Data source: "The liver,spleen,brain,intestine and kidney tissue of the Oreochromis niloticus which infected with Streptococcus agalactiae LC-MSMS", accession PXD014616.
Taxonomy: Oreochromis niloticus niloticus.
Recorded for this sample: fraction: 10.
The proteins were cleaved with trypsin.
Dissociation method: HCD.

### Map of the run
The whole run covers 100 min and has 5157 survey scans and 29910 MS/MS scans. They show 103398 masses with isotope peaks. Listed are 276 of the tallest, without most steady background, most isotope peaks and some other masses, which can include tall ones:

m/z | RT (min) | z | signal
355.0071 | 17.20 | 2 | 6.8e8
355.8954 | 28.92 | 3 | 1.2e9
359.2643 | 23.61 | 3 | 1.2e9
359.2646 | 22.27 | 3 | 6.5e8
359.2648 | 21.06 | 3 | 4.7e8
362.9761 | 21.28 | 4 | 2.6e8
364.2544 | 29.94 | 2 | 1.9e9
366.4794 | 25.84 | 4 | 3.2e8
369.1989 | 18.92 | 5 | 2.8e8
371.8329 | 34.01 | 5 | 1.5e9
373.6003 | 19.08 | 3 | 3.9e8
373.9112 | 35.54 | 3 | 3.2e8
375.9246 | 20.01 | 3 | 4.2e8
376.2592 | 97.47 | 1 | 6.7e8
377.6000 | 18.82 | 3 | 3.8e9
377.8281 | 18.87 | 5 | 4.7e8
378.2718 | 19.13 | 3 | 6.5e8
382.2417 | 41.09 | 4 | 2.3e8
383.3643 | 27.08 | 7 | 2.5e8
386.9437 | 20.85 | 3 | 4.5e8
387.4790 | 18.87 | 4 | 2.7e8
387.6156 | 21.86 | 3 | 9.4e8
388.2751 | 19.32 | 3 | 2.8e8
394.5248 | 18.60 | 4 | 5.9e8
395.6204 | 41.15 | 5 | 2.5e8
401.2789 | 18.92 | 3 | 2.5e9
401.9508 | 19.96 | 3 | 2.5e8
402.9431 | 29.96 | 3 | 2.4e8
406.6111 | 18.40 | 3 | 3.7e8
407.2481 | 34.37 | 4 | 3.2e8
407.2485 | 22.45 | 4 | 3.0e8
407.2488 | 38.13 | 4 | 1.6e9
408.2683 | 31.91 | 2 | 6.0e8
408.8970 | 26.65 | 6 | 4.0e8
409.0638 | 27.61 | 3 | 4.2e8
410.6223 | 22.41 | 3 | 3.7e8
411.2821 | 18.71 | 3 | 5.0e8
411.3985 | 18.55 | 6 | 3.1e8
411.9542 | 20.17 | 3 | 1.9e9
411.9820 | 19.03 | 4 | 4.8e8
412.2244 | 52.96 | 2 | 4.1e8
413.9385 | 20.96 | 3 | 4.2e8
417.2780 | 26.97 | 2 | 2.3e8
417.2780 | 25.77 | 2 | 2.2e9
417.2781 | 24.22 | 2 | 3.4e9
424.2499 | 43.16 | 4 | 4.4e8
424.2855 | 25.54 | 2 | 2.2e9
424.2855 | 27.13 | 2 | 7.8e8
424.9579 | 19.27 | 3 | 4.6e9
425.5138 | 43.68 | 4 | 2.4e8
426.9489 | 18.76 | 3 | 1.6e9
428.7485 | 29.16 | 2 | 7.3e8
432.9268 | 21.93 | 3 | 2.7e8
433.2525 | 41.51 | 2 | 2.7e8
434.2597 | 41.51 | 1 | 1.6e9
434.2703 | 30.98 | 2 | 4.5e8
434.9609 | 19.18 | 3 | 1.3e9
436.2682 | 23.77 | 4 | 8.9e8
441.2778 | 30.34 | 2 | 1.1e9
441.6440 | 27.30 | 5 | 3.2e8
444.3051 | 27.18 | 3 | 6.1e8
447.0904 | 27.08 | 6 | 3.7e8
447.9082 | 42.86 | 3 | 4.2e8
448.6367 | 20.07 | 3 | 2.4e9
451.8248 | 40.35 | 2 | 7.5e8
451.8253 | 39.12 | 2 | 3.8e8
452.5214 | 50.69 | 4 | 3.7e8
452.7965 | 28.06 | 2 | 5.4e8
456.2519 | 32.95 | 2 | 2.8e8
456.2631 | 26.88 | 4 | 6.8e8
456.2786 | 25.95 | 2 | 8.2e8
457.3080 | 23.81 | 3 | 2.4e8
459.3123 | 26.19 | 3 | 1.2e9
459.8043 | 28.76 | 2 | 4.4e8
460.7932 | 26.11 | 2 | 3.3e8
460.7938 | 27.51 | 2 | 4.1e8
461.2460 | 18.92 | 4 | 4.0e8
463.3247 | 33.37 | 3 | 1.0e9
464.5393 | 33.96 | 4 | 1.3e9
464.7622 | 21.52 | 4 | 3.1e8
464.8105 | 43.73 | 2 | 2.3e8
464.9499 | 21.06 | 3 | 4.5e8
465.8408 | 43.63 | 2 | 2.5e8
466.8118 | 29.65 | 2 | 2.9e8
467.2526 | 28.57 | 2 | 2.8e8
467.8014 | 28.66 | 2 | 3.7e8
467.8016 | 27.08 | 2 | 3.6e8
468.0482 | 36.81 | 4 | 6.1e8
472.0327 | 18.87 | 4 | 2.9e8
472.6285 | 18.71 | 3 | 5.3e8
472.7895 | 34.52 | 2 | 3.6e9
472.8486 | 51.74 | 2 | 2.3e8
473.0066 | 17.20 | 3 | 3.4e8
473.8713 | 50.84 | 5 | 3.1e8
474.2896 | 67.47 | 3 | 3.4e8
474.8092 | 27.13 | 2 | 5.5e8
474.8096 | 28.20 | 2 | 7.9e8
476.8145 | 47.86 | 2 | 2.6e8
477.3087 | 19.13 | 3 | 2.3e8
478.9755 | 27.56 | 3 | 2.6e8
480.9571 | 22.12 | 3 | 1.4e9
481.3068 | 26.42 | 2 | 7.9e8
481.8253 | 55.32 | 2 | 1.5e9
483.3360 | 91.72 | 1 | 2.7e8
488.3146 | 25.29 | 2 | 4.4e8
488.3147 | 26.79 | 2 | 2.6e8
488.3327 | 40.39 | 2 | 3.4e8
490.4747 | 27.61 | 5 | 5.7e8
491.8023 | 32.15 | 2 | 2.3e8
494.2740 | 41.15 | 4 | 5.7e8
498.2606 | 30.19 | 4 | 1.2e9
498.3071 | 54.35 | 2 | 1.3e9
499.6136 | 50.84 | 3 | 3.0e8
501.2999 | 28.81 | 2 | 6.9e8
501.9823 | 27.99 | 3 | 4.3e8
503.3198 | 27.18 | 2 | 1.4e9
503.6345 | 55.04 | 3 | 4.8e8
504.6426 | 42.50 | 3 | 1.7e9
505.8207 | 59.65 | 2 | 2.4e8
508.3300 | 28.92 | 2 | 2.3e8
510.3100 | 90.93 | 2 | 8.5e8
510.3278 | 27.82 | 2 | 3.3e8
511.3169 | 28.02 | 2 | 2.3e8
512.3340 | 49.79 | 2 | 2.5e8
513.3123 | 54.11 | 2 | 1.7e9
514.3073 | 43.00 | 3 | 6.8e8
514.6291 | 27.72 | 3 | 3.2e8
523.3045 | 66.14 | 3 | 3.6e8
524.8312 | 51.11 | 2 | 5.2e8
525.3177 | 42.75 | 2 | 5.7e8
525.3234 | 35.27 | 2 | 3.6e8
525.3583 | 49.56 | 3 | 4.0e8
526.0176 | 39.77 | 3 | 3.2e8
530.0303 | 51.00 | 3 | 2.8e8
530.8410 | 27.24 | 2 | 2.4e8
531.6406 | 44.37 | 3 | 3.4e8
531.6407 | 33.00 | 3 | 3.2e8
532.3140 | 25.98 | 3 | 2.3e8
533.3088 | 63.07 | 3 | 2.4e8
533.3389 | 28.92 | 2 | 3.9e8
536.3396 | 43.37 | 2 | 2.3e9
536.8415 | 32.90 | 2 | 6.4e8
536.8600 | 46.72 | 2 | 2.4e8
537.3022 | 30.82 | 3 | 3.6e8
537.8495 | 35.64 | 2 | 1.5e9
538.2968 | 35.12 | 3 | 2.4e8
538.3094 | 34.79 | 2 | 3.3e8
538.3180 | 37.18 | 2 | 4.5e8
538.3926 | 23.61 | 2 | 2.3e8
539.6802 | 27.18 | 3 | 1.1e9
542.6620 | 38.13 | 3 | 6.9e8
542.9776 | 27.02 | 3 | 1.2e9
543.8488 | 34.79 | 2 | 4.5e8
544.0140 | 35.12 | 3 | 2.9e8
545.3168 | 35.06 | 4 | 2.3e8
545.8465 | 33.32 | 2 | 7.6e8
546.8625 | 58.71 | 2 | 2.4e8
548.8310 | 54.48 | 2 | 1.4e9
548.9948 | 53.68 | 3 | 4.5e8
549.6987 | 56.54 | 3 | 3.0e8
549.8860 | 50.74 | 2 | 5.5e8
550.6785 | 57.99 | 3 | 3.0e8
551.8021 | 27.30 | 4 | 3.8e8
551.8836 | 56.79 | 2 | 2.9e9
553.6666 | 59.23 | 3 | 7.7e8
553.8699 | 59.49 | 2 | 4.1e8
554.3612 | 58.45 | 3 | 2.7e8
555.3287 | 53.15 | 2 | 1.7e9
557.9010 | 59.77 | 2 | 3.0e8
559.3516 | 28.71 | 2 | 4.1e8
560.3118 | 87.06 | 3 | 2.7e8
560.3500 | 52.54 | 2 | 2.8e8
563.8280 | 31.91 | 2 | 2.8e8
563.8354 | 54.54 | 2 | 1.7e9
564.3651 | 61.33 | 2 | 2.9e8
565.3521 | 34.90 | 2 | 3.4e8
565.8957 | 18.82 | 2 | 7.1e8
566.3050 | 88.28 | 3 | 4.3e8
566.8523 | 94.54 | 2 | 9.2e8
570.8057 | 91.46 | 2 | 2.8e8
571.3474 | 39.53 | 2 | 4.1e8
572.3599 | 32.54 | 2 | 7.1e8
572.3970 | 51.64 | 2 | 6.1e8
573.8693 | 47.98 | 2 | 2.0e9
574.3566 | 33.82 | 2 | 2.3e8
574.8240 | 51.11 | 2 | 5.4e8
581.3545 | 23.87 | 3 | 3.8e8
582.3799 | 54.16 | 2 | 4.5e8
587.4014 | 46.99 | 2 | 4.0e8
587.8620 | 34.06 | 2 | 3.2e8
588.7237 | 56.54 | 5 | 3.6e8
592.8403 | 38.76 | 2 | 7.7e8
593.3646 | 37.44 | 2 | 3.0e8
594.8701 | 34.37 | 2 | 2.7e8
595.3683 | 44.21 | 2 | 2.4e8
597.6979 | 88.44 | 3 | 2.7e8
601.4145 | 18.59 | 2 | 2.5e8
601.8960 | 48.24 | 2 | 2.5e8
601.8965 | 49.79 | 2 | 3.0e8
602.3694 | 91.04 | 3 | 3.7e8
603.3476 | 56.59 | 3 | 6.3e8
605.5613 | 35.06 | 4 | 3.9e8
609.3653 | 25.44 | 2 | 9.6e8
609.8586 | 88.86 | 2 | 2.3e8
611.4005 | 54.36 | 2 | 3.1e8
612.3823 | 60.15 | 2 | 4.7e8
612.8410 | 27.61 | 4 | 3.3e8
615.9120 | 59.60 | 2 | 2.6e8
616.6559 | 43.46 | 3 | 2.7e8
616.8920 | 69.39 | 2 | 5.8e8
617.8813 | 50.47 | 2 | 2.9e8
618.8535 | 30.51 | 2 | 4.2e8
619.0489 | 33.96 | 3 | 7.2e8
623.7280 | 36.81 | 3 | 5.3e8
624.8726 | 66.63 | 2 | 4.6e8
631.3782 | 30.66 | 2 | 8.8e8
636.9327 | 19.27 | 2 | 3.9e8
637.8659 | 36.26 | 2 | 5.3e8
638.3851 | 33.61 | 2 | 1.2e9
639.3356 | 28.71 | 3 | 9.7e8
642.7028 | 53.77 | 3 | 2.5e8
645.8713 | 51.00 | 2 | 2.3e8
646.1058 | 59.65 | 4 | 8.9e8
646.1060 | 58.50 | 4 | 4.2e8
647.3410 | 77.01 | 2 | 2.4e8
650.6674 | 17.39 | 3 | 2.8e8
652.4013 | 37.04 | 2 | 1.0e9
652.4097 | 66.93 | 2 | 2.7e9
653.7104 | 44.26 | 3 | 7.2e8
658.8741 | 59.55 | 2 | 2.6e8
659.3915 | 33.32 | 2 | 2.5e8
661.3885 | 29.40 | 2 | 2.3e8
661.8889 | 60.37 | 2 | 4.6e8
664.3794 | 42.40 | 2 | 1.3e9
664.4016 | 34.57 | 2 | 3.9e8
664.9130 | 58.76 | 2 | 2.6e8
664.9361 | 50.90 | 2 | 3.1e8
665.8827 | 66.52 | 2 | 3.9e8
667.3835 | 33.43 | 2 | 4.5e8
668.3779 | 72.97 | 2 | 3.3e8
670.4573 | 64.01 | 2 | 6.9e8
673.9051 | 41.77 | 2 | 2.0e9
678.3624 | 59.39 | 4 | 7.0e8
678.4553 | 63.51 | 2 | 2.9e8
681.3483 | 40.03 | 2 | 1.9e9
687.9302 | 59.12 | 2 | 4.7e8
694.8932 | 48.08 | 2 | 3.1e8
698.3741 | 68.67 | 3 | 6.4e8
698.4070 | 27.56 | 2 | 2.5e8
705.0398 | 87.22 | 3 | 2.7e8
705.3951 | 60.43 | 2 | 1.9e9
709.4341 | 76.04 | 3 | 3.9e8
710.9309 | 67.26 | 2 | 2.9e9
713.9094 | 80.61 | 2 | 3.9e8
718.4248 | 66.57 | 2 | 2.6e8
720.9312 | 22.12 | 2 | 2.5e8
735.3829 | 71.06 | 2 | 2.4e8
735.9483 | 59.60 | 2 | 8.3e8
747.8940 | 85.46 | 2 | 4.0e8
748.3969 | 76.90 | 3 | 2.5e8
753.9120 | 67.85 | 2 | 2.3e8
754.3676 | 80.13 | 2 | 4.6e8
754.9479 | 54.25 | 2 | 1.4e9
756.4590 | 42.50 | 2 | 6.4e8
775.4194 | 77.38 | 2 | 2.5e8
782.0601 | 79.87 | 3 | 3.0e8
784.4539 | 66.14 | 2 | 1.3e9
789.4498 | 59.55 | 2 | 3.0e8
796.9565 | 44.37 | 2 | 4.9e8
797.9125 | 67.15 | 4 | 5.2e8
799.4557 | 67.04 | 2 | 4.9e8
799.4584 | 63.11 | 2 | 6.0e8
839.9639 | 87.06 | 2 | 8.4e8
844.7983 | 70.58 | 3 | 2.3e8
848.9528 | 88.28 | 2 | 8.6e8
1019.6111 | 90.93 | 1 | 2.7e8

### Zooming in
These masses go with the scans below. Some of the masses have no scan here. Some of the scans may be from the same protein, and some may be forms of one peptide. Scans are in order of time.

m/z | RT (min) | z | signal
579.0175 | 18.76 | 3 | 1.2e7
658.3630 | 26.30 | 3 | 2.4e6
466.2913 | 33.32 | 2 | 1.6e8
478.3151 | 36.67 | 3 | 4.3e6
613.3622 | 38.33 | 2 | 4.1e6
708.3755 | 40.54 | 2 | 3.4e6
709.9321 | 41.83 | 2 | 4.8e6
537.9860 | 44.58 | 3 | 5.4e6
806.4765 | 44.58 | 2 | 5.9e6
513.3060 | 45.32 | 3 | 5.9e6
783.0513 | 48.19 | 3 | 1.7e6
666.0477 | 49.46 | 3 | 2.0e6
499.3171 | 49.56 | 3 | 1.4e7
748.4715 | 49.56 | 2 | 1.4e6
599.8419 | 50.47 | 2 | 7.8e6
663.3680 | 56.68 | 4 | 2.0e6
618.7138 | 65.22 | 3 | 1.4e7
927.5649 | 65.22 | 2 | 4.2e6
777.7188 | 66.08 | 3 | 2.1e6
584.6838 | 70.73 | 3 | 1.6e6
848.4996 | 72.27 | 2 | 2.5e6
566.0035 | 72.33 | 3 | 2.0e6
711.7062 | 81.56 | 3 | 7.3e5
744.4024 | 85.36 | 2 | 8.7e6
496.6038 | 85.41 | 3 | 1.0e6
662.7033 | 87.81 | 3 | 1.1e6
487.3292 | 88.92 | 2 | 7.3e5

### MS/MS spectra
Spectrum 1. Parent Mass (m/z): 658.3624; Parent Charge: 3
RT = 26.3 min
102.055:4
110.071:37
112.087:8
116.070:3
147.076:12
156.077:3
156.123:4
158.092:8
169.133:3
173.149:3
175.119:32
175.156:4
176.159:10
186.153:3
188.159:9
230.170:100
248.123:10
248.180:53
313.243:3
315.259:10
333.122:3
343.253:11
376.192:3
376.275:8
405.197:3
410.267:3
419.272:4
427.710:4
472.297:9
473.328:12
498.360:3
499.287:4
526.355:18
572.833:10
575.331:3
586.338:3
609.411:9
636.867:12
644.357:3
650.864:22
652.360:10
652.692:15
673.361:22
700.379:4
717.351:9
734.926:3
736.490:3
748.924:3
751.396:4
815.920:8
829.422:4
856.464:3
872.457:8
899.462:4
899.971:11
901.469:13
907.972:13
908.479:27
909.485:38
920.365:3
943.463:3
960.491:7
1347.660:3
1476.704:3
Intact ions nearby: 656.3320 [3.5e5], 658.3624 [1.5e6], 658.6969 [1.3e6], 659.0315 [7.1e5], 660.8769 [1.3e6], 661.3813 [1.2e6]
Sequences that fit:
#1 [TMT6plex]-LENNENK[TMT6plex]PVTNSR 99%
Peak annotations: E immonium at 102.055; R-NH3 immonium at 112.087; y1-NH3 at 158.092; y1 at 175.119; tag ion at 230.170; a1 at 315.259; b1 at 343.253; y3 at 376.192; b2 at 472.297; y8(2+) at 572.833; b3 at 586.338; b7(2+) at 650.864; p-H2O(3+) at 652.360; p-NH3(3+) at 652.692; y6 at 673.361; b4 at 700.379; b9(2+) at 748.924; y11(2+) at 751.396; y12(2+) at 815.920; b5 at 829.422; b11(2+) at 856.464; b6 at 943.463

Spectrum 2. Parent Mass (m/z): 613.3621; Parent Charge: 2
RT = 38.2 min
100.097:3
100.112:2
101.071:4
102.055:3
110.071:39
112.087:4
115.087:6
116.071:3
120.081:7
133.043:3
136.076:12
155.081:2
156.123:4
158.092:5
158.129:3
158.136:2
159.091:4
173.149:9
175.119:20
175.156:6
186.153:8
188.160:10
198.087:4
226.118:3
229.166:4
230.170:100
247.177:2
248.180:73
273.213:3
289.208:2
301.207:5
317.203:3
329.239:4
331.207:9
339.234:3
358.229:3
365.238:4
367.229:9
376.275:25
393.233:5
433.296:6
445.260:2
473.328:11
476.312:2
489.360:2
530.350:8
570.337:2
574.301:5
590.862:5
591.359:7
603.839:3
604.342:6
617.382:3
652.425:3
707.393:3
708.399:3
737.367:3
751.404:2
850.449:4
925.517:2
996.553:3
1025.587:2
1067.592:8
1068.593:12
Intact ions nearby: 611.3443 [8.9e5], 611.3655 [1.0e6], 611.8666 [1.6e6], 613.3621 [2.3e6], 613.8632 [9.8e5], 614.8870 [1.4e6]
Sequences that fit: no confident match

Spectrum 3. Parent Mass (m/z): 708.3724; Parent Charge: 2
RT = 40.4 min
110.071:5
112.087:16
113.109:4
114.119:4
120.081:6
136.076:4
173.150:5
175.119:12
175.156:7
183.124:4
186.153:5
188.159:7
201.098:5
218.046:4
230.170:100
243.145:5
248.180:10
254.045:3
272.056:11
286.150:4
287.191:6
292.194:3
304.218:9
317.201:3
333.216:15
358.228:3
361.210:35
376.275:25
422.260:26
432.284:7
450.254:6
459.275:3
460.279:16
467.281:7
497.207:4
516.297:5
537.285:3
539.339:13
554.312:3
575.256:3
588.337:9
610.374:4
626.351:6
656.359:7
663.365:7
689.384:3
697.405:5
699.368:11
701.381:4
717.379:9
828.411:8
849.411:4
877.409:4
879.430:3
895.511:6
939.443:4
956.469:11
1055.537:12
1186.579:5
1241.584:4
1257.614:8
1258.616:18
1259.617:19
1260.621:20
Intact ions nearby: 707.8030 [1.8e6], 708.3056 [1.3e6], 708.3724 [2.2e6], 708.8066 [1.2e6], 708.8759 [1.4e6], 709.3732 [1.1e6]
Sequences that fit:
#1 [TMT6plex]-MVQEC[Carbamidomethyl]YK[TMT6plex] 99%
Peak annotations: Y immonium at 136.076; tag ion at 230.170; a1 at 333.216; b1 at 361.210; y1 at 376.275; a2 at 432.284; b2 at 460.279; y2 at 539.339; b3 at 588.337; a4 at 689.384; y3 at 699.368; b4 at 717.379; y4 at 828.411; a5 at 849.411; b5 at 877.409; y5-NH3 at 939.443; y5 at 956.469; y6 at 1055.537

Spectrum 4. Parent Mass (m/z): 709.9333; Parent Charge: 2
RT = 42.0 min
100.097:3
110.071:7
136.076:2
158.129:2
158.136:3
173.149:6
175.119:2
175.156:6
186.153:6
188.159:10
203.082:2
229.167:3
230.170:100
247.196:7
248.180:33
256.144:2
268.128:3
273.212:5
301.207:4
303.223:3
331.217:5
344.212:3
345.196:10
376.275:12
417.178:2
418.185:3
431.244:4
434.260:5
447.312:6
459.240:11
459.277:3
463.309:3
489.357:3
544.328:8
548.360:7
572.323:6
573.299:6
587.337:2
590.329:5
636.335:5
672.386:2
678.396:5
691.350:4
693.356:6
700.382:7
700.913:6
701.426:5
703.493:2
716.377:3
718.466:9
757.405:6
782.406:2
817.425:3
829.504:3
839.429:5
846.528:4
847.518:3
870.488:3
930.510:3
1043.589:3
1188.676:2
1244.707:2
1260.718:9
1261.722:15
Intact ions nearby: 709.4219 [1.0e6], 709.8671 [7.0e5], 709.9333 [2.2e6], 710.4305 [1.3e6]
Sequences that fit:
#1 [TMT6plex]-TQQETLLK[TMT6plex] 90%
Peak annotations: tag ion at 230.170; a1 at 303.223; b1 at 331.217; y1 at 376.275; b2 at 459.277; y2 at 489.357; b3 at 587.337; p-NH3(2+) at 701.426; y4 at 703.493; b4 at 716.377; b5 at 817.425; b6 at 930.510; b7 at 1043.589

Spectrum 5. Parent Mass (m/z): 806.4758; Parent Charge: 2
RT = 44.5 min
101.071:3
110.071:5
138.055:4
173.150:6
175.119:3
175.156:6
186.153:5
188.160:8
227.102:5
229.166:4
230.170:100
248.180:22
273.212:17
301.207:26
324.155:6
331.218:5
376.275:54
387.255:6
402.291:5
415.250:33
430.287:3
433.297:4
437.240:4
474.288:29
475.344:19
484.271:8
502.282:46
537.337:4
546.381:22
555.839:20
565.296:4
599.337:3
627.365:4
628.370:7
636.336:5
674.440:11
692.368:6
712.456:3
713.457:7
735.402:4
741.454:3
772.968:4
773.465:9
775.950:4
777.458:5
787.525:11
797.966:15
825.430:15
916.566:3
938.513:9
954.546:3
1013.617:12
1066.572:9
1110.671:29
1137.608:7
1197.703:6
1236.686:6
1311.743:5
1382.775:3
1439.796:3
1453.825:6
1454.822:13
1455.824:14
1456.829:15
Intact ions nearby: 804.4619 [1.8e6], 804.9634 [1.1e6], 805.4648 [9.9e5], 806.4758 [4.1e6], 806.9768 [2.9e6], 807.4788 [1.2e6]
Sequences that fit:
#1 [TMT6plex]-ANSPPELQAVK[TMT6plex] 99%
Peak annotations: Q immonium at 101.071; int. PE at 227.102; tag ion at 230.170; a1 at 273.212; b1 at 301.207; int. PPE at 324.155; y1 at 376.275; a2 at 387.255; b2 at 415.250; int. PPEL at 437.240; a3 at 474.288; y2 at 475.344; b3-H2O at 484.271; b3 at 502.282; y3 at 546.381; y8(2+) at 555.839; int. PPELQ at 565.296; b4 at 599.337; int. PPELQA at 636.336; y4 at 674.440; y5 at 787.525; p-NH3(2+) at 797.966; b6 at 825.430; y6 at 916.566; b7 at 938.513; y7 at 1013.617; b8 at 1066.572; y8 at 1110.671; b9 at 1137.608; y9 at 1197.703; b10 at 1236.686; y10 at 1311.743

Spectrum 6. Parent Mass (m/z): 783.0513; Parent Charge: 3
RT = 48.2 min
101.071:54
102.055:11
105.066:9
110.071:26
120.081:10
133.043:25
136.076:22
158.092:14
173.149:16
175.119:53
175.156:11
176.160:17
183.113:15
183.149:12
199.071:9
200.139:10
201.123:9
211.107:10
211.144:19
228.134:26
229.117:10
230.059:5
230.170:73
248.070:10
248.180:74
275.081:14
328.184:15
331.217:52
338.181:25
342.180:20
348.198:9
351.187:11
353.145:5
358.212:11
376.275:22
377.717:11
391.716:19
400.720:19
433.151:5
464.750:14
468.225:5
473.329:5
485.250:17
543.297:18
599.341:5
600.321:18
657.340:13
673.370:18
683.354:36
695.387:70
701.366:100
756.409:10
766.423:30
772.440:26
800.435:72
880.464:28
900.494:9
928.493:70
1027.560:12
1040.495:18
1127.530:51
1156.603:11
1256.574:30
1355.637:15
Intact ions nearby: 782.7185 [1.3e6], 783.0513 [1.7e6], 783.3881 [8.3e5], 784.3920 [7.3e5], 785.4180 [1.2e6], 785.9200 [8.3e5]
Sequences that fit:
#1 [TMT6plex]-M[Oxidation]TEGTVQVESC[Carbamidomethyl]NAPLFYR 90%
Peak annotations: Q immonium at 101.071; E immonium at 102.055; F immonium at 120.081; C(cam) immonium at 133.043; Y immonium at 136.076; y1-NH3 at 158.092; y1 at 175.119; tag ion at 230.170; y2 at 338.181; y5(2+) at 348.198; int. PLF at 358.212; int. SC[Carbamidomethyl]NA at 433.151; y3-NH3 at 468.225; y3 at 485.250; b3-CH4SO at 543.297; b4-CH4SO at 600.321; y5 at 695.387; b5-CH4SO at 701.366; y6 at 766.423; b6-CH4SO at 800.435; y7 at 880.464; b7-CH4SO at 928.493; b8-CH4SO at 1027.560; y8 at 1040.495; y9 at 1127.530; b9-CH4SO at 1156.603; y10 at 1256.574; y11 at 1355.637

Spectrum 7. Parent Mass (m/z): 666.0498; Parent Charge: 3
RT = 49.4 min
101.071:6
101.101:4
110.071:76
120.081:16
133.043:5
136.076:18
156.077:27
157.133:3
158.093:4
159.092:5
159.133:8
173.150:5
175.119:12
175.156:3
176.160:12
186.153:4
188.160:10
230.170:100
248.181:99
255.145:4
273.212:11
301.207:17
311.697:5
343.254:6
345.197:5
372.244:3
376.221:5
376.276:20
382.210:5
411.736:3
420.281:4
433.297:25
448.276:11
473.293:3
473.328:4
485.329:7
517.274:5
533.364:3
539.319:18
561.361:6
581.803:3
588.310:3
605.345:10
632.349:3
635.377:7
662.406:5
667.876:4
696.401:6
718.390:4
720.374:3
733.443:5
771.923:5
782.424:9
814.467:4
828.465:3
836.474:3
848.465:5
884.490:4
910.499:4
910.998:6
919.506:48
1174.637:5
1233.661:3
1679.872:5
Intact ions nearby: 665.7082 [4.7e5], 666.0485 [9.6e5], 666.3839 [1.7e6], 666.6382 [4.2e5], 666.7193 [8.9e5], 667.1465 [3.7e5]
Sequences that fit:
#1 [TMT6plex]-AFLTAADK[TMT6plex]DGDGK[TMT6plex] 99%
Peak annotations: F immonium at 120.081; tag ion at 230.170; a1 at 273.212; b1 at 301.207; y1 at 376.276; a2 at 420.281; y2 at 433.297; b2 at 448.276; a3 at 533.364; y6(2+) at 539.319; b3 at 561.361; y4 at 605.345; y8(2+) at 632.349; b4 at 662.406; y9(2+) at 667.876; b9(2+) at 696.401; y10(2+) at 718.390; y5 at 720.374; b5 at 733.443; b11(2+) at 782.424; y12(2+) at 848.465; b7 at 919.506; y7-H2O at 1174.637

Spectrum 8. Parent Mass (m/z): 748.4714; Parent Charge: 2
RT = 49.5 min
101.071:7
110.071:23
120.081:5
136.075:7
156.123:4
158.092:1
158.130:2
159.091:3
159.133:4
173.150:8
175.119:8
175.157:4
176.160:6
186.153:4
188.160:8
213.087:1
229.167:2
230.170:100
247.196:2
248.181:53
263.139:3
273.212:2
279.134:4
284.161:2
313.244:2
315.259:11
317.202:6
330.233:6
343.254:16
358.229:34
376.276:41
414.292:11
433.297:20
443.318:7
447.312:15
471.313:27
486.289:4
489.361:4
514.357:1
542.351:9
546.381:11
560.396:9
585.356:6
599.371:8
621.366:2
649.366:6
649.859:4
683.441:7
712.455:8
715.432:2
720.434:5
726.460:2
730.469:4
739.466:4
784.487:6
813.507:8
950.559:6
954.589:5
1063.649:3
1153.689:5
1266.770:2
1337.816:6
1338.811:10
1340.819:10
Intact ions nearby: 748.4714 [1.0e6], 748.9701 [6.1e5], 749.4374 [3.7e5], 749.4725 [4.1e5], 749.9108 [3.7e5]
Sequences that fit:
#1 [TMT6plex]-LAQGLTHLGK[TMT6plex] 99%
Peak annotations: Q immonium at 101.071; H immonium at 110.071; tag ion at 230.170; a1 at 315.259; b1 at 343.254; y1 at 376.276; b2 at 414.292; y2 at 433.297; a3 at 514.357; b3 at 542.351; y3 at 546.381; b4 at 599.371; y4 at 683.441; b5 at 712.455; p-H2O(2+) at 739.466; y5 at 784.487; b6 at 813.507; b7 at 950.559; y7 at 954.589; b8 at 1063.649; y9 at 1153.689

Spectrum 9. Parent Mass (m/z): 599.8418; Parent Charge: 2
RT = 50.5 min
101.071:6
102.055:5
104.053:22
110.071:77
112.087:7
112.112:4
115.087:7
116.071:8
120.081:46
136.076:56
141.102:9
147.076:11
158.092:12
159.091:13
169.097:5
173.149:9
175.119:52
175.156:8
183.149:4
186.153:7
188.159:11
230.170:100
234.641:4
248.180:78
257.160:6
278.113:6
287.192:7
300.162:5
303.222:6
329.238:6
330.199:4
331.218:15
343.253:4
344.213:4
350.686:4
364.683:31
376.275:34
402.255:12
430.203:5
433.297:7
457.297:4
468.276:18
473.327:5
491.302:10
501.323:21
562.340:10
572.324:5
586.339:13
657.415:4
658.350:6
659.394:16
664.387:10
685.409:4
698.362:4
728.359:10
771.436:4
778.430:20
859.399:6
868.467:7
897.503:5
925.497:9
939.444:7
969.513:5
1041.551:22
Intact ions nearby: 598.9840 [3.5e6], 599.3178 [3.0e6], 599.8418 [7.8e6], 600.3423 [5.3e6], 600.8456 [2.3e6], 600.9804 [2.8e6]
Sequences that fit:
#1 [TMT6plex]-TAVYNFVR 90%
Peak annotations: R-NH3 immonium at 112.087; F immonium at 120.081; Y immonium at 136.076; y1-NH3 at 158.092; y1 at 175.119; tag ion at 230.170; y2-NH3 at 257.160; a1 at 303.222; b1 at 331.218; b2 at 402.255; a3 at 473.327; b3 at 501.323; b4 at 664.387; y5 at 698.362; b5 at 778.430; y7 at 868.467; a6 at 897.503; b6 at 925.497

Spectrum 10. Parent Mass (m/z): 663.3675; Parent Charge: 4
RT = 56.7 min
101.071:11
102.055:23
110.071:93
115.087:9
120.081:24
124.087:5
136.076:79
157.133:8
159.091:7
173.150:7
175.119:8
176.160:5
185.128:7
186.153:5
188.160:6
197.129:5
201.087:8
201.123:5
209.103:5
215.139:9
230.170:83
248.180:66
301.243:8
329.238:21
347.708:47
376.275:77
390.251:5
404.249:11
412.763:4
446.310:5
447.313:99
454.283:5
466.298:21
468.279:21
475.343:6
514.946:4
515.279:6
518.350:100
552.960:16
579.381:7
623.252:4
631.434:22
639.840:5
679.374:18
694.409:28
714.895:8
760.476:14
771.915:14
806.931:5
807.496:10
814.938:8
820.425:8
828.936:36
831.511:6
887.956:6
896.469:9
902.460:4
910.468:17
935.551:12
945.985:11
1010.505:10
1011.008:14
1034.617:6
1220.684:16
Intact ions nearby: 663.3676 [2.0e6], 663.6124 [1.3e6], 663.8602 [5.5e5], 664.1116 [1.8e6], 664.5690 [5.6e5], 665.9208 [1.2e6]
Sequences that fit:
#1 [TMT6plex]-VHLDIQVGEHANNYAEIAAK[TMT6plex] 99%
Peak annotations: Q immonium at 101.071; E immonium at 102.055; H immonium at 110.071; Y immonium at 136.076; int. IA-CO at 157.133; int. IA at 185.128; int. AE at 201.087; int. HA at 209.103; tag ion at 230.170; a1 at 301.243; b1 at 329.238; b4(2+) at 347.708; y1 at 376.275; b5(2+) at 404.249; y2 at 447.313; b2 at 466.298; b6(2+) at 468.279; b12(3+) at 514.946; b12(3+)+i at 515.279; y3 at 518.350; b13(3+) at 552.960; b3 at 579.381; y4 at 631.434; b10(2+) at 679.374; b4 at 694.409; b11(2+) at 714.895; y5 at 760.476; b12(2+) at 771.915; b5 at 807.496; b13-NH3(2+) at 820.425; b13(2+) at 828.936; y6 at 831.511; b14(2+) at 910.468; b6 at 935.551; b15(2+) at 945.985; b16(2+) at 1010.505; b16(2+)+i at 1011.008; b7 at 1034.617; b9 at 1220.684

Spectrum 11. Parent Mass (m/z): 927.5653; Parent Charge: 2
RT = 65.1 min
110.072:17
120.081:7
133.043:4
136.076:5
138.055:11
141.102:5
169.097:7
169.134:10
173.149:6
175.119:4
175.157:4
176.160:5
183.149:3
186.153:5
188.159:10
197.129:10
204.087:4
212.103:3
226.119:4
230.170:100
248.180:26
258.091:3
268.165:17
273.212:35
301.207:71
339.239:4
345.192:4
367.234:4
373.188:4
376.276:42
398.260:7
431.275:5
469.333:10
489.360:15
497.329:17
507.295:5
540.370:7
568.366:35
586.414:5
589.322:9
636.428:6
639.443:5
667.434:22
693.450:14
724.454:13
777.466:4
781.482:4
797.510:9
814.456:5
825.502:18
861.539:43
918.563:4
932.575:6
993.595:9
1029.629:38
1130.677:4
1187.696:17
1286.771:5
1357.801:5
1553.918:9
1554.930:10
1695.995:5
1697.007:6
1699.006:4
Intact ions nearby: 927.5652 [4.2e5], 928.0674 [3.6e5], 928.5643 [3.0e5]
Sequences that fit:
#1 [TMT6plex]-APVAVGTPAPAGFLK[TMT6plex] 99%
Peak annotations: F immonium at 120.081; int. PA-CO at 141.102; int. PA at 169.097; int. PV-CO at 169.134; int. PV at 197.129; int. PAG at 226.119; tag ion at 230.170; int. PVA at 268.165; a1 at 273.212; b1 at 301.207; int. PVAV at 367.234; int. PAGF at 373.188; y1 at 376.276; b2 at 398.260; a3 at 469.333; y2 at 489.360; b3 at 497.329; a4 at 540.370; b4 at 568.366; y3 at 636.428; a5 at 639.443; b5 at 667.434; y4 at 693.450; b6 at 724.454; y14(2+) at 777.466; a7 at 797.510; b7 at 825.502; y6 at 861.539; p-H2O(2+) at 918.563; y7 at 932.575; b9 at 993.595; y8 at 1029.629; y9 at 1130.677; y10 at 1187.696; y11 at 1286.771; y12 at 1357.801; y14 at 1553.918; y14+i at 1554.930

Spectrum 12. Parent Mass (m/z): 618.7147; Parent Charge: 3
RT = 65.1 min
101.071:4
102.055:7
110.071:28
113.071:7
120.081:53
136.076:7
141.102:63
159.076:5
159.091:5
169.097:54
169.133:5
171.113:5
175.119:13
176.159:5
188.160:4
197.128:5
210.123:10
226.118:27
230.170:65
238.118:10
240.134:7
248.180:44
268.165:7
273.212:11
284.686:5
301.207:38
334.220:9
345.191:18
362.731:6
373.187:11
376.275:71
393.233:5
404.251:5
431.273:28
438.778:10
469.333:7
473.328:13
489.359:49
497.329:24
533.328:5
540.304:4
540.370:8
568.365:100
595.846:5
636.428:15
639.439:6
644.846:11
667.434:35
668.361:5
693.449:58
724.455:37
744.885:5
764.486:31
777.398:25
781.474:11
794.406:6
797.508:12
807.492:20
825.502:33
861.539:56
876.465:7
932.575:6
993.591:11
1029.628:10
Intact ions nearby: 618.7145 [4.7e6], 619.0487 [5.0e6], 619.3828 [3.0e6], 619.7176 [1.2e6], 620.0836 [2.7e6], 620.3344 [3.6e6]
Same neutral mass as scan 11, in a different charge state and at about the same time. Shared peaks include scan 11's b9, y1, y2, y3, y4, y6, y7 and y8.
Sequences that fit:
#1 [TMT6plex]-APVAVGTPAPAGFLK[TMT6plex] 99%
Peak annotations: F immonium at 120.081; int. PA-CO at 141.102; int. GT at 159.076; int. PA at 169.097; int. PV-CO at 169.133; int. VA at 171.113; int. PV at 197.128; int. PAG at 226.118; tag ion at 230.170; int. APA at 240.134; int. PVA at 268.165; a1 at 273.212; b1 at 301.207; int. PAGF at 373.187; y1 at 376.275; y6(2+) at 431.273; a3 at 469.333; y2 at 489.359; b3 at 497.329; a4 at 540.370; b4 at 568.365; y3 at 636.428; a5 at 639.439; b5 at 667.434; y4 at 693.449; b6 at 724.455; y5 at 764.486; a7 at 797.508; b7-H2O at 807.492; b7 at 825.502; y6 at 861.539; y7 at 932.575; b9 at 993.591; y8 at 1029.628

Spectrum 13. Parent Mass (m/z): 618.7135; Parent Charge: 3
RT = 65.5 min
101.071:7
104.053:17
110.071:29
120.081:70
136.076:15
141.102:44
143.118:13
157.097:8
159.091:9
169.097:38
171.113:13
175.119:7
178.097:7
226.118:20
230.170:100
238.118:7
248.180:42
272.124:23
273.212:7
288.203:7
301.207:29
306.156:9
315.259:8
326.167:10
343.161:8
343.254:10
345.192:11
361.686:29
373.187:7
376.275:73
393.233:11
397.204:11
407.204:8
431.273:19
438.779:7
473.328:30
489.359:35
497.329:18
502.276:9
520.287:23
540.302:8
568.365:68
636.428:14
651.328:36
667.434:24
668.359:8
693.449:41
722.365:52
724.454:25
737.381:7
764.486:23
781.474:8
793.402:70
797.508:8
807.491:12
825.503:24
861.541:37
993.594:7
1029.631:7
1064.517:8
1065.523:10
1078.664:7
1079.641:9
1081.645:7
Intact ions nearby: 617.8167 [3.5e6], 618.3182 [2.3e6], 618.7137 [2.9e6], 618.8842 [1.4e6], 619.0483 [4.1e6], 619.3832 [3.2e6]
Same neutral mass as scan 11, in a different charge state and at about the same time. The peaks in common include scan 11's b7, b9, y1, y2, y3, y4, y6 and y8.
Sequences that fit:
#1 [TMT6plex]-APVAVGTPAPAGFLK[TMT6plex] 99%
Peak annotations: F immonium at 120.081; int. PAG at 226.118; tag ion at 230.170; a1 at 273.212; b1 at 301.207; int. PAGF at 373.187; y1 at 376.275; y6(2+) at 431.273; y2 at 489.359; b3 at 497.329; b4 at 568.365; y3 at 636.428; b5 at 667.434; y4 at 693.449; b6 at 724.454; y5 at 764.486; a7 at 797.508; b7-H2O at 807.491; b7 at 825.503; y6 at 861.541; b9 at 993.594; y8 at 1029.631

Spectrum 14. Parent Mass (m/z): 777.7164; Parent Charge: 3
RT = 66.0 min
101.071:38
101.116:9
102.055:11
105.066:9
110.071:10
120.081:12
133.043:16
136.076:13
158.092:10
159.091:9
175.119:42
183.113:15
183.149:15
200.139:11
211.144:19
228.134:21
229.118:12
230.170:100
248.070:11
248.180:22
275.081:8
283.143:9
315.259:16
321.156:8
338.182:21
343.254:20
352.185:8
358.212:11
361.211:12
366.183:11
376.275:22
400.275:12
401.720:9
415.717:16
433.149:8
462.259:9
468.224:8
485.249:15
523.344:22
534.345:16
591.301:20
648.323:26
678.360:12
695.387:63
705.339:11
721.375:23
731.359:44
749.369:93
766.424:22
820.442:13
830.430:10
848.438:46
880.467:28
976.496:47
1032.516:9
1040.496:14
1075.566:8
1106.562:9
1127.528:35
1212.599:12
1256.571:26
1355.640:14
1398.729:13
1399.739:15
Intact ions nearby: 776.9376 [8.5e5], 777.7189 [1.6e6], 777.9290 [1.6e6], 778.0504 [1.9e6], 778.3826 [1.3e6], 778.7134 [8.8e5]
Relative to scan 6, this peptide measures about 16.00 Da lighter. The peaks in common include scan 6's y3, y5, y6, y7, y8, y9, y10 and y11.
Sequences that fit:
#1 [TMT6plex]-MTEGTVQVESC[Carbamidomethyl]NAPLFYR 99%
Peak annotations: Q immonium at 101.071; E immonium at 102.055; F immonium at 120.081; C(cam) immonium at 133.043; Y immonium at 136.076; y1-NH3 at 158.092; y1 at 175.119; int. PL-CO at 183.149; int. VQ-CO at 200.139; int. PL at 211.144; int. VQ at 228.134; int. VE at 229.118; tag ion at 230.170; int. SC[Carbamidomethyl] at 248.070; int. C[Carbamidomethyl]N at 275.081; y2-NH3 at 321.156; y2 at 338.182; int. PLF at 358.212; b1 at 361.211; int. SC[Carbamidomethyl]NA at 433.149; b2 at 462.259; y3-NH3 at 468.224; y3 at 485.249; b3 at 591.301; b4 at 648.323; y5-NH3 at 678.360; y5 at 695.387; a5 at 721.375; b5-H2O at 731.359; b5 at 749.369; y6 at 766.424; a6 at 820.442; b6-H2O at 830.430; b6 at 848.438; y7 at 880.467; b7 at 976.496; y8 at 1040.496; b8 at 1075.566; y9 at 1127.528; y10 at 1256.571; y11 at 1355.640

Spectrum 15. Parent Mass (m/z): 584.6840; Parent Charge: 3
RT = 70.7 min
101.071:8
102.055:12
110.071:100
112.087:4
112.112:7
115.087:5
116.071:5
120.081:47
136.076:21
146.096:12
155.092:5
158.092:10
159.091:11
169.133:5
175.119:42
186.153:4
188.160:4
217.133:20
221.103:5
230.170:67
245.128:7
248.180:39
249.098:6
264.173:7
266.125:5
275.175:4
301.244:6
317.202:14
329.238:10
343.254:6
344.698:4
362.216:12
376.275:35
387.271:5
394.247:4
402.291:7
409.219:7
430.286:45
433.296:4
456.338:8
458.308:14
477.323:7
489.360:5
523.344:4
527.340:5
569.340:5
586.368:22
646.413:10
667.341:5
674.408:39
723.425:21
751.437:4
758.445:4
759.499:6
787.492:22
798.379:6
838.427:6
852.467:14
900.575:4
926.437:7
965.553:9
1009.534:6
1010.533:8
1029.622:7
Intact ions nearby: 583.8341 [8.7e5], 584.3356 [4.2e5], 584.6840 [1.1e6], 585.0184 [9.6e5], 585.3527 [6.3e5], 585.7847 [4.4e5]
Sequences that fit:
#1 [TMT6plex]-SLPFLLEHQALVR 99%
Peak annotations: Q immonium at 101.071; E immonium at 102.055; H immonium at 110.071; R-NH3 immonium at 112.087; F immonium at 120.081; y1-NH3 at 158.092; y1 at 175.119; int. PF-CO at 217.133; tag ion at 230.170; int. PF at 245.128; int. HQ at 266.125; b1 at 317.202; y6(2+) at 362.216; y3 at 387.271; a2 at 402.291; b2 at 430.286; y4 at 458.308; b3 at 527.340; y5-NH3 at 569.340; y5 at 586.368; a4 at 646.413; b4 at 674.408; y6 at 723.425; a5 at 759.499; b5 at 787.492; y7 at 852.467; b6 at 900.575; y8 at 965.553; b7 at 1029.622

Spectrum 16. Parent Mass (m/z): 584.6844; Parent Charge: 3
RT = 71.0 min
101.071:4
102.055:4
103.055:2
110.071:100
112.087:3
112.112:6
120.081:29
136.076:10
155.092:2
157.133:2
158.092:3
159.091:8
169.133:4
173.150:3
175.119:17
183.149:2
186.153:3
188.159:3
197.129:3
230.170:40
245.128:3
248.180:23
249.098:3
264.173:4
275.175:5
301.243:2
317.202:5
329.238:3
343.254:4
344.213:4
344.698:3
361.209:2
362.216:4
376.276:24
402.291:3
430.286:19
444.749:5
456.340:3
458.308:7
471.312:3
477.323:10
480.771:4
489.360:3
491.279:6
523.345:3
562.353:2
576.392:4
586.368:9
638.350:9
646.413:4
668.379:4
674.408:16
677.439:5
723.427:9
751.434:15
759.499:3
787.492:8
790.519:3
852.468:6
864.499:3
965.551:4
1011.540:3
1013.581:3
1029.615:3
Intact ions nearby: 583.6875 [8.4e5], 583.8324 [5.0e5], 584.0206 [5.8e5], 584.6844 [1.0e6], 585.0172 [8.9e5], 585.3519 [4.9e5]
Same precursor as scan 15 and at about the same time. Recurring here: scan 15's b7, y1, y4, y5, y6, y6(2+), y7 and y8.
Sequences that fit:
#1 [TMT6plex]-SLPFLLEHQALVR 99%
Peak annotations: Q immonium at 101.071; E immonium at 102.055; H immonium at 110.071; R-NH3 immonium at 112.087; F immonium at 120.081; y1-NH3 at 158.092; y1 at 175.119; tag ion at 230.170; int. PF at 245.128; b1 at 317.202; y6(2+) at 362.216; a2 at 402.291; b2 at 430.286; y4 at 458.308; y5 at 586.368; a4 at 646.413; b4 at 674.408; y6 at 723.427; a5 at 759.499; b5 at 787.492; y7 at 852.468; y8 at 965.551; b7 at 1029.615

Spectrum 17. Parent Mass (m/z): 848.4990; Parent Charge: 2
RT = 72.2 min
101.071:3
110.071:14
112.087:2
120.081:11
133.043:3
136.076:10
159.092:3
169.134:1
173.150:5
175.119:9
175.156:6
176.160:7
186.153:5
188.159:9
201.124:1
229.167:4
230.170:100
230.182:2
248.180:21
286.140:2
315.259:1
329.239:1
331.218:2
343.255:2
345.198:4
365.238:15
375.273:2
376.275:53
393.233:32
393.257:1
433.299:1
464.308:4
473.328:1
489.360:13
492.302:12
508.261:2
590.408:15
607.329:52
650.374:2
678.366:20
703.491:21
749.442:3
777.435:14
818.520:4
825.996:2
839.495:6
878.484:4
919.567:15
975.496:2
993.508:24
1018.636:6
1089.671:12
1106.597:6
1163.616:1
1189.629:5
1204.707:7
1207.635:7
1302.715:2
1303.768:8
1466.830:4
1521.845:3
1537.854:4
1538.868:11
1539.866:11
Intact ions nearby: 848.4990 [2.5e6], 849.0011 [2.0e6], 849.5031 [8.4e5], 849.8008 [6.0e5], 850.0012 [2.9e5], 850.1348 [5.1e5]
Sequences that fit:
#1 [TMT6plex]-YVDAVTDLTIK[TMT6plex] 99%
Peak annotations: Y immonium at 136.076; int. VT at 201.124; tag ion at 230.170; int. VDA at 286.140; a1 at 365.238; y1 at 376.275; b1 at 393.233; a2 at 464.308; y2 at 489.360; b2 at 492.302; y3 at 590.408; b3 at 607.329; a4 at 650.374; b4 at 678.366; y4 at 703.491; a5 at 749.442; b5 at 777.435; y5 at 818.520; p-H2O(2+) at 839.495; b6 at 878.484; y6 at 919.567; b7-H2O at 975.496; b7 at 993.508; y7 at 1018.636; y8 at 1089.671; b8 at 1106.597; b9-H2O at 1189.629; y9 at 1204.707; b9 at 1207.635; b10-H2O at 1302.715; y10 at 1303.768

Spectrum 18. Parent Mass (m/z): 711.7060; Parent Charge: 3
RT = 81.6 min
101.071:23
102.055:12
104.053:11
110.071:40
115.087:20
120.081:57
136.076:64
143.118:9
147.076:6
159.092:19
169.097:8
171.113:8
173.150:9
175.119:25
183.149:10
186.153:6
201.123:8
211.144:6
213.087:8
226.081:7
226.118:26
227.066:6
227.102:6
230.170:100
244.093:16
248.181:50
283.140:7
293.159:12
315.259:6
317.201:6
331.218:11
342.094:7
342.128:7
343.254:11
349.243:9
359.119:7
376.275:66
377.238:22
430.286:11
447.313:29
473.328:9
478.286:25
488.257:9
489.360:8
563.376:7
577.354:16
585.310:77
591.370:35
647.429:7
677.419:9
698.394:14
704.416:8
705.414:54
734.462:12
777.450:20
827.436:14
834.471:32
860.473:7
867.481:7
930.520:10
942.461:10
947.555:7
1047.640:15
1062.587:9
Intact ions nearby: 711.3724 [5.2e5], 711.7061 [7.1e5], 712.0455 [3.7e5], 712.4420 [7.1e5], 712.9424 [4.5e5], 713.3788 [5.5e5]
Sequences that fit:
#1 [TMT6plex]-TFLWGLDQDELPANQR selected as M+1 99%
Peak annotations: Q immonium at 101.071; E immonium at 102.055; F immonium at 120.081; W immonium at 159.092; y1 at 175.119; tag ion at 230.170; int. PAN at 283.140; y5(2+) at 293.159; b1 at 331.218; int. DQD at 359.119; b2 at 478.286; y4 at 488.257; a3 at 563.376; y5 at 585.310; b3 at 591.370; y6 at 698.394; b4 at 777.450; y7 at 827.436; b5 at 834.471; y8 at 942.461; b6 at 947.555; b7 at 1062.587

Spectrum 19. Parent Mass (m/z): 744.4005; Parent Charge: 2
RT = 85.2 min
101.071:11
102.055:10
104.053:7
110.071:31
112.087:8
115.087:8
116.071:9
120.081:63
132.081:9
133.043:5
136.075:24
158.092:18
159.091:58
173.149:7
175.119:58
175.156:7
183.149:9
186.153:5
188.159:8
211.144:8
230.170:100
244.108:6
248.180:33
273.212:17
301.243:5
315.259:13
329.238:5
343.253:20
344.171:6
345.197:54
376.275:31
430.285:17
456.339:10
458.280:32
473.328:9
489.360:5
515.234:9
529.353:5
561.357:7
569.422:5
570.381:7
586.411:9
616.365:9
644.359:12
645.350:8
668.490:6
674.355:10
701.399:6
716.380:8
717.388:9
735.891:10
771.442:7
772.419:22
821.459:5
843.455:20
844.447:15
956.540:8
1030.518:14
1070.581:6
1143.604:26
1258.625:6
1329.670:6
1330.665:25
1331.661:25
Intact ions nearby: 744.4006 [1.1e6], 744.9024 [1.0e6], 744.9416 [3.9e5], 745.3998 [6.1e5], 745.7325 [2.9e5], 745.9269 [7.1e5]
Sequences that fit:
#1 [TMT6plex]-DLWQALNGWR 99%
Peak annotations: Q immonium at 101.071; R-NH3 immonium at 112.087; y1-NH3 at 158.092; W immonium at 159.091; y1 at 175.119; tag ion at 230.170; y2-NH3 at 344.171; b1 at 345.197; a2 at 430.285; b2 at 458.280; y4-NH3 at 515.234; a3 at 616.365; b3 at 644.359; y5 at 645.350; y6 at 716.380; p-NH3(2+) at 735.891; b4 at 772.419; b5 at 843.455; y7 at 844.447; b6 at 956.540; y8 at 1030.518; b7 at 1070.581; y9 at 1143.604

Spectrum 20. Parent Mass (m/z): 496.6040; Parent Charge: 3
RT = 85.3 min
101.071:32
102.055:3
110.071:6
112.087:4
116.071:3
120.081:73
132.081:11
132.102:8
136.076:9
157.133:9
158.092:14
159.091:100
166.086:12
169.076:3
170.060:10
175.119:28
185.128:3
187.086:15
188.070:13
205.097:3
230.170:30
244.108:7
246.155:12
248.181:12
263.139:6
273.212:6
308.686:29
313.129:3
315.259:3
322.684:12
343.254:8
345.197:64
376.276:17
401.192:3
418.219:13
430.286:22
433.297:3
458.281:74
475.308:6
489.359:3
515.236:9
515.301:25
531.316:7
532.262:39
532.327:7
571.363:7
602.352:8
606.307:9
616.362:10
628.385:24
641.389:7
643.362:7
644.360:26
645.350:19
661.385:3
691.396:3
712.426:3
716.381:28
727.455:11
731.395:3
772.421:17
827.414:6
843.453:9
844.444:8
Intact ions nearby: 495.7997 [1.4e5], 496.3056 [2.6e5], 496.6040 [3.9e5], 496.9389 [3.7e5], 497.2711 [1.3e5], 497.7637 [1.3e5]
Same neutral mass as scan 19, in a different charge state and at about the same time. Shared peaks include scan 19's b2, b3, b4, b5, y1, y5, y6 and y7.
Sequences that fit:
#1 [TMT6plex]-DLWQALNGWR 99%
Peak annotations: Q immonium at 101.071; R-NH3 immonium at 112.087; int. AL-CO at 157.133; y1-NH3 at 158.092; W immonium at 159.091; y1 at 175.119; int. AL at 185.128; tag ion at 230.170; int. GW at 244.108; b1 at 345.197; y3-NH3 at 401.192; y3 at 418.219; a2 at 430.286; b2 at 458.281; y4-NH3 at 515.236; y4 at 532.262; a3 at 616.362; b3 at 644.360; y5 at 645.350; y6 at 716.381; b4 at 772.421; y7-NH3 at 827.414; b5 at 843.453; y7 at 844.444

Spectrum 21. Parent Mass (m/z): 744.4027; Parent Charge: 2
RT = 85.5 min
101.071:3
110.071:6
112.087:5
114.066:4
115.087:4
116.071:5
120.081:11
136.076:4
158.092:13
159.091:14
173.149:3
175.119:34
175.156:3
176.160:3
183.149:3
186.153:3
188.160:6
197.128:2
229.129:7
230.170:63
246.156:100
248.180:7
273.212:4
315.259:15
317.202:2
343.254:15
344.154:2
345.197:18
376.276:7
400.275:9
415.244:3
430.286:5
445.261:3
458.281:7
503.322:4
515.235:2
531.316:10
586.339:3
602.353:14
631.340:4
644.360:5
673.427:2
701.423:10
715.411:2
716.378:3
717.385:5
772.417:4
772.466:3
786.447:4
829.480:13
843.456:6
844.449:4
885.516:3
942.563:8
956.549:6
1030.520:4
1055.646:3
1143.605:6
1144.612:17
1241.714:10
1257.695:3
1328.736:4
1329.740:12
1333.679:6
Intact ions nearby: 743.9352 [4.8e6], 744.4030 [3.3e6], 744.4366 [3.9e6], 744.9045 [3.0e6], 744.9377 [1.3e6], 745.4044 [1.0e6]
The same neutral mass as scan 20, in a different charge state and at about the same time. Recurring here: that scan's b1, b2, b3, b4, b5, y1, y6 and y7.
Sequences that fit:
#1 [TMT6plex]-DLWQALNGWR 99%
Peak annotations: Q immonium at 101.071; R-NH3 immonium at 112.087; y1-NH3 at 158.092; W immonium at 159.091; y1 at 175.119; tag ion at 230.170; a1 at 317.202; b1 at 345.197; a2 at 430.286; b2 at 458.281; y4-NH3 at 515.235; b3 at 644.360; y6 at 716.378; b4 at 772.417; b5 at 843.456; y7 at 844.449; y8 at 1030.520; y9 at 1143.605

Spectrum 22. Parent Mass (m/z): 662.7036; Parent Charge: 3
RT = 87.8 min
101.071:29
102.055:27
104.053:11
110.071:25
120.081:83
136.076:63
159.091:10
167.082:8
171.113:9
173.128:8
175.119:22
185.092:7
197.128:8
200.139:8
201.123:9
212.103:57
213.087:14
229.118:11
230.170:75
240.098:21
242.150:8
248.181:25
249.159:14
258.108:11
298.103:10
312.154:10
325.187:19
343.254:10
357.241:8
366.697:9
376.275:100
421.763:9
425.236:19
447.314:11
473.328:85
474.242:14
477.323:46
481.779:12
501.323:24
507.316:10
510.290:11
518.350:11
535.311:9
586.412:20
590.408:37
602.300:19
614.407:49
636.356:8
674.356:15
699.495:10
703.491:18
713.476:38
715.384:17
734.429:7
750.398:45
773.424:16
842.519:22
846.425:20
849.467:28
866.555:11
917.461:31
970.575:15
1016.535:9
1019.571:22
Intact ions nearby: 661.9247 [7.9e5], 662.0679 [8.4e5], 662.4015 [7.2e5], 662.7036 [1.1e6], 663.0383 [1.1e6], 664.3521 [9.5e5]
Sequences that fit:
#1 [TMT6plex]-LASIVEQVAMLQNQGR 99%
Peak annotations: Q immonium at 101.071; E immonium at 102.055; M immonium at 104.053; y1 at 175.119; tag ion at 230.170; b1 at 343.254; a3 at 473.328; y4 at 474.242; b3 at 501.323; a4 at 586.412; y5 at 602.300; b4 at 614.407; b5 at 713.476; y6 at 715.384; b6 at 842.519; y7 at 846.425; y8 at 917.461; b7 at 970.575; y9 at 1016.535

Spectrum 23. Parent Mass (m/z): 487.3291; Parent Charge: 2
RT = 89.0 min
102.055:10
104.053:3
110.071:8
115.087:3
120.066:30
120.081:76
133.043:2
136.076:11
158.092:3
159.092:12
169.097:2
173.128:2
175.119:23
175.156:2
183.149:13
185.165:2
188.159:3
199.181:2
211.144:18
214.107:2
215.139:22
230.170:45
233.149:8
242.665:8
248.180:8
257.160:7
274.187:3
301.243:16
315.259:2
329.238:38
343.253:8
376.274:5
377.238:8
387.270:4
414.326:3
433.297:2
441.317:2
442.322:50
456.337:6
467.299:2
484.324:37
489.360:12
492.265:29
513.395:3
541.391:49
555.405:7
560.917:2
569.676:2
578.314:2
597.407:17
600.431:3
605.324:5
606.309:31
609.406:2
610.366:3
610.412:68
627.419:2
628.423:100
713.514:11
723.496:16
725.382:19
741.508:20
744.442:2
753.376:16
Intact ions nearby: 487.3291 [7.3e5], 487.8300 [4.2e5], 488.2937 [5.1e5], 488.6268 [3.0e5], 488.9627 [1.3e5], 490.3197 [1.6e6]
Sequences that fit: not identified

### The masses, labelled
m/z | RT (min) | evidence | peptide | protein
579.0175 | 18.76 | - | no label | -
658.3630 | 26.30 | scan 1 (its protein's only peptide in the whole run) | [TMT6plex]-LENNENK[TMT6plex]PVTNSR | YTHDF2 (rests on one peptide)
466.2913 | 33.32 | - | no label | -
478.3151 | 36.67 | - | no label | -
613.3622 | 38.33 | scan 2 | no label | -
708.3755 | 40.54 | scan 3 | [TMT6plex]-MVQEC[Carbamidomethyl]YK[TMT6plex] | PSMD12
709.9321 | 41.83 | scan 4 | [TMT6plex]-TQQETLLK[TMT6plex] | PSMD2
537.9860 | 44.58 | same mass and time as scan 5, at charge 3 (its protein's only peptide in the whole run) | [TMT6plex]-ANSPPELQAVK[TMT6plex] | COPE (rests on one peptide)
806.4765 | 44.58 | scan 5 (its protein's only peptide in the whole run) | [TMT6plex]-ANSPPELQAVK[TMT6plex] | COPE (rests on one peptide)
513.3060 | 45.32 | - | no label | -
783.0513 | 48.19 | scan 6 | [TMT6plex]-M[Oxidation]TEGTVQVESC[Carbamidomethyl]NAPLFYR | ABHD14B
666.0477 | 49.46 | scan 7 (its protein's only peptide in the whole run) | [TMT6plex]-AFLTAADK[TMT6plex]DGDGK[TMT6plex] | PVALB (rests on one peptide)
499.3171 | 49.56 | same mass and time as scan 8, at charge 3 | [TMT6plex]-LAQGLTHLGK[TMT6plex] | PSMD2
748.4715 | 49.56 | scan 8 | [TMT6plex]-LAQGLTHLGK[TMT6plex] | PSMD2
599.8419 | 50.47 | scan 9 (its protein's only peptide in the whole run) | [TMT6plex]-TAVYNFVR | Uncharacterized protein (A0A669CP12) (rests on one peptide)
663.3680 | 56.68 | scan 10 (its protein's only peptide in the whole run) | [TMT6plex]-VHLDIQVGEHANNYAEIAAK[TMT6plex] | TMED9 (rests on one peptide)
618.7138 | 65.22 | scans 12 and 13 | [TMT6plex]-APVAVGTPAPAGFLK[TMT6plex] | ABHD14B
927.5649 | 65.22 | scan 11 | [TMT6plex]-APVAVGTPAPAGFLK[TMT6plex] | ABHD14B
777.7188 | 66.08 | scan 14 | [TMT6plex]-MTEGTVQVESC[Carbamidomethyl]NAPLFYR | ABHD14B
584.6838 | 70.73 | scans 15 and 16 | [TMT6plex]-SLPFLLEHQALVR | ABHD14B
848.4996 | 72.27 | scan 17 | [TMT6plex]-YVDAVTDLTIK[TMT6plex] | PSMD12
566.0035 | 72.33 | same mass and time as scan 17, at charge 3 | [TMT6plex]-YVDAVTDLTIK[TMT6plex] | PSMD12
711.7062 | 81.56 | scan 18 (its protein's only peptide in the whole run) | [TMT6plex]-TFLWGLDQDELPANQR selected as M+1 | rasip1 (rests on one peptide)
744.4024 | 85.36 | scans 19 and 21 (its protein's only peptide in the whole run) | [TMT6plex]-DLWQALNGWR | sri (rests on one peptide)
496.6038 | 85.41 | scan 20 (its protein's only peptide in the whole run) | [TMT6plex]-DLWQALNGWR | sri (rests on one peptide)
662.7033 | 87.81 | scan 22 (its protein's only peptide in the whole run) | [TMT6plex]-LASIVEQVAMLQNQGR | ALDH18A1 (rests on one peptide)
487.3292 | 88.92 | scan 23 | no label | -

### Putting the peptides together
- Scans 3 and 17: 2 peptides of 26S proteasome non-ATPase regulatory subunit 12 (PSMD12, I3JH38). These scans cover residues 104-121 of its 456 residues.
- Scans 4 and 8: 2 peptides of 26S proteasome non-ATPase regulatory subunit 2 (PSMD2, I3JXE6). These scans cover residues 175-182 and 762-771 of its 906 residues.
- Scans 6, 11, 12, 13, 14, 15 and 16: 3 peptides of Putative protein-lysine deacylase ABHD14B (ABHD14B, I3J848). These scans cover residues 6-23, 81-95 and 118-130 of its 211 residues.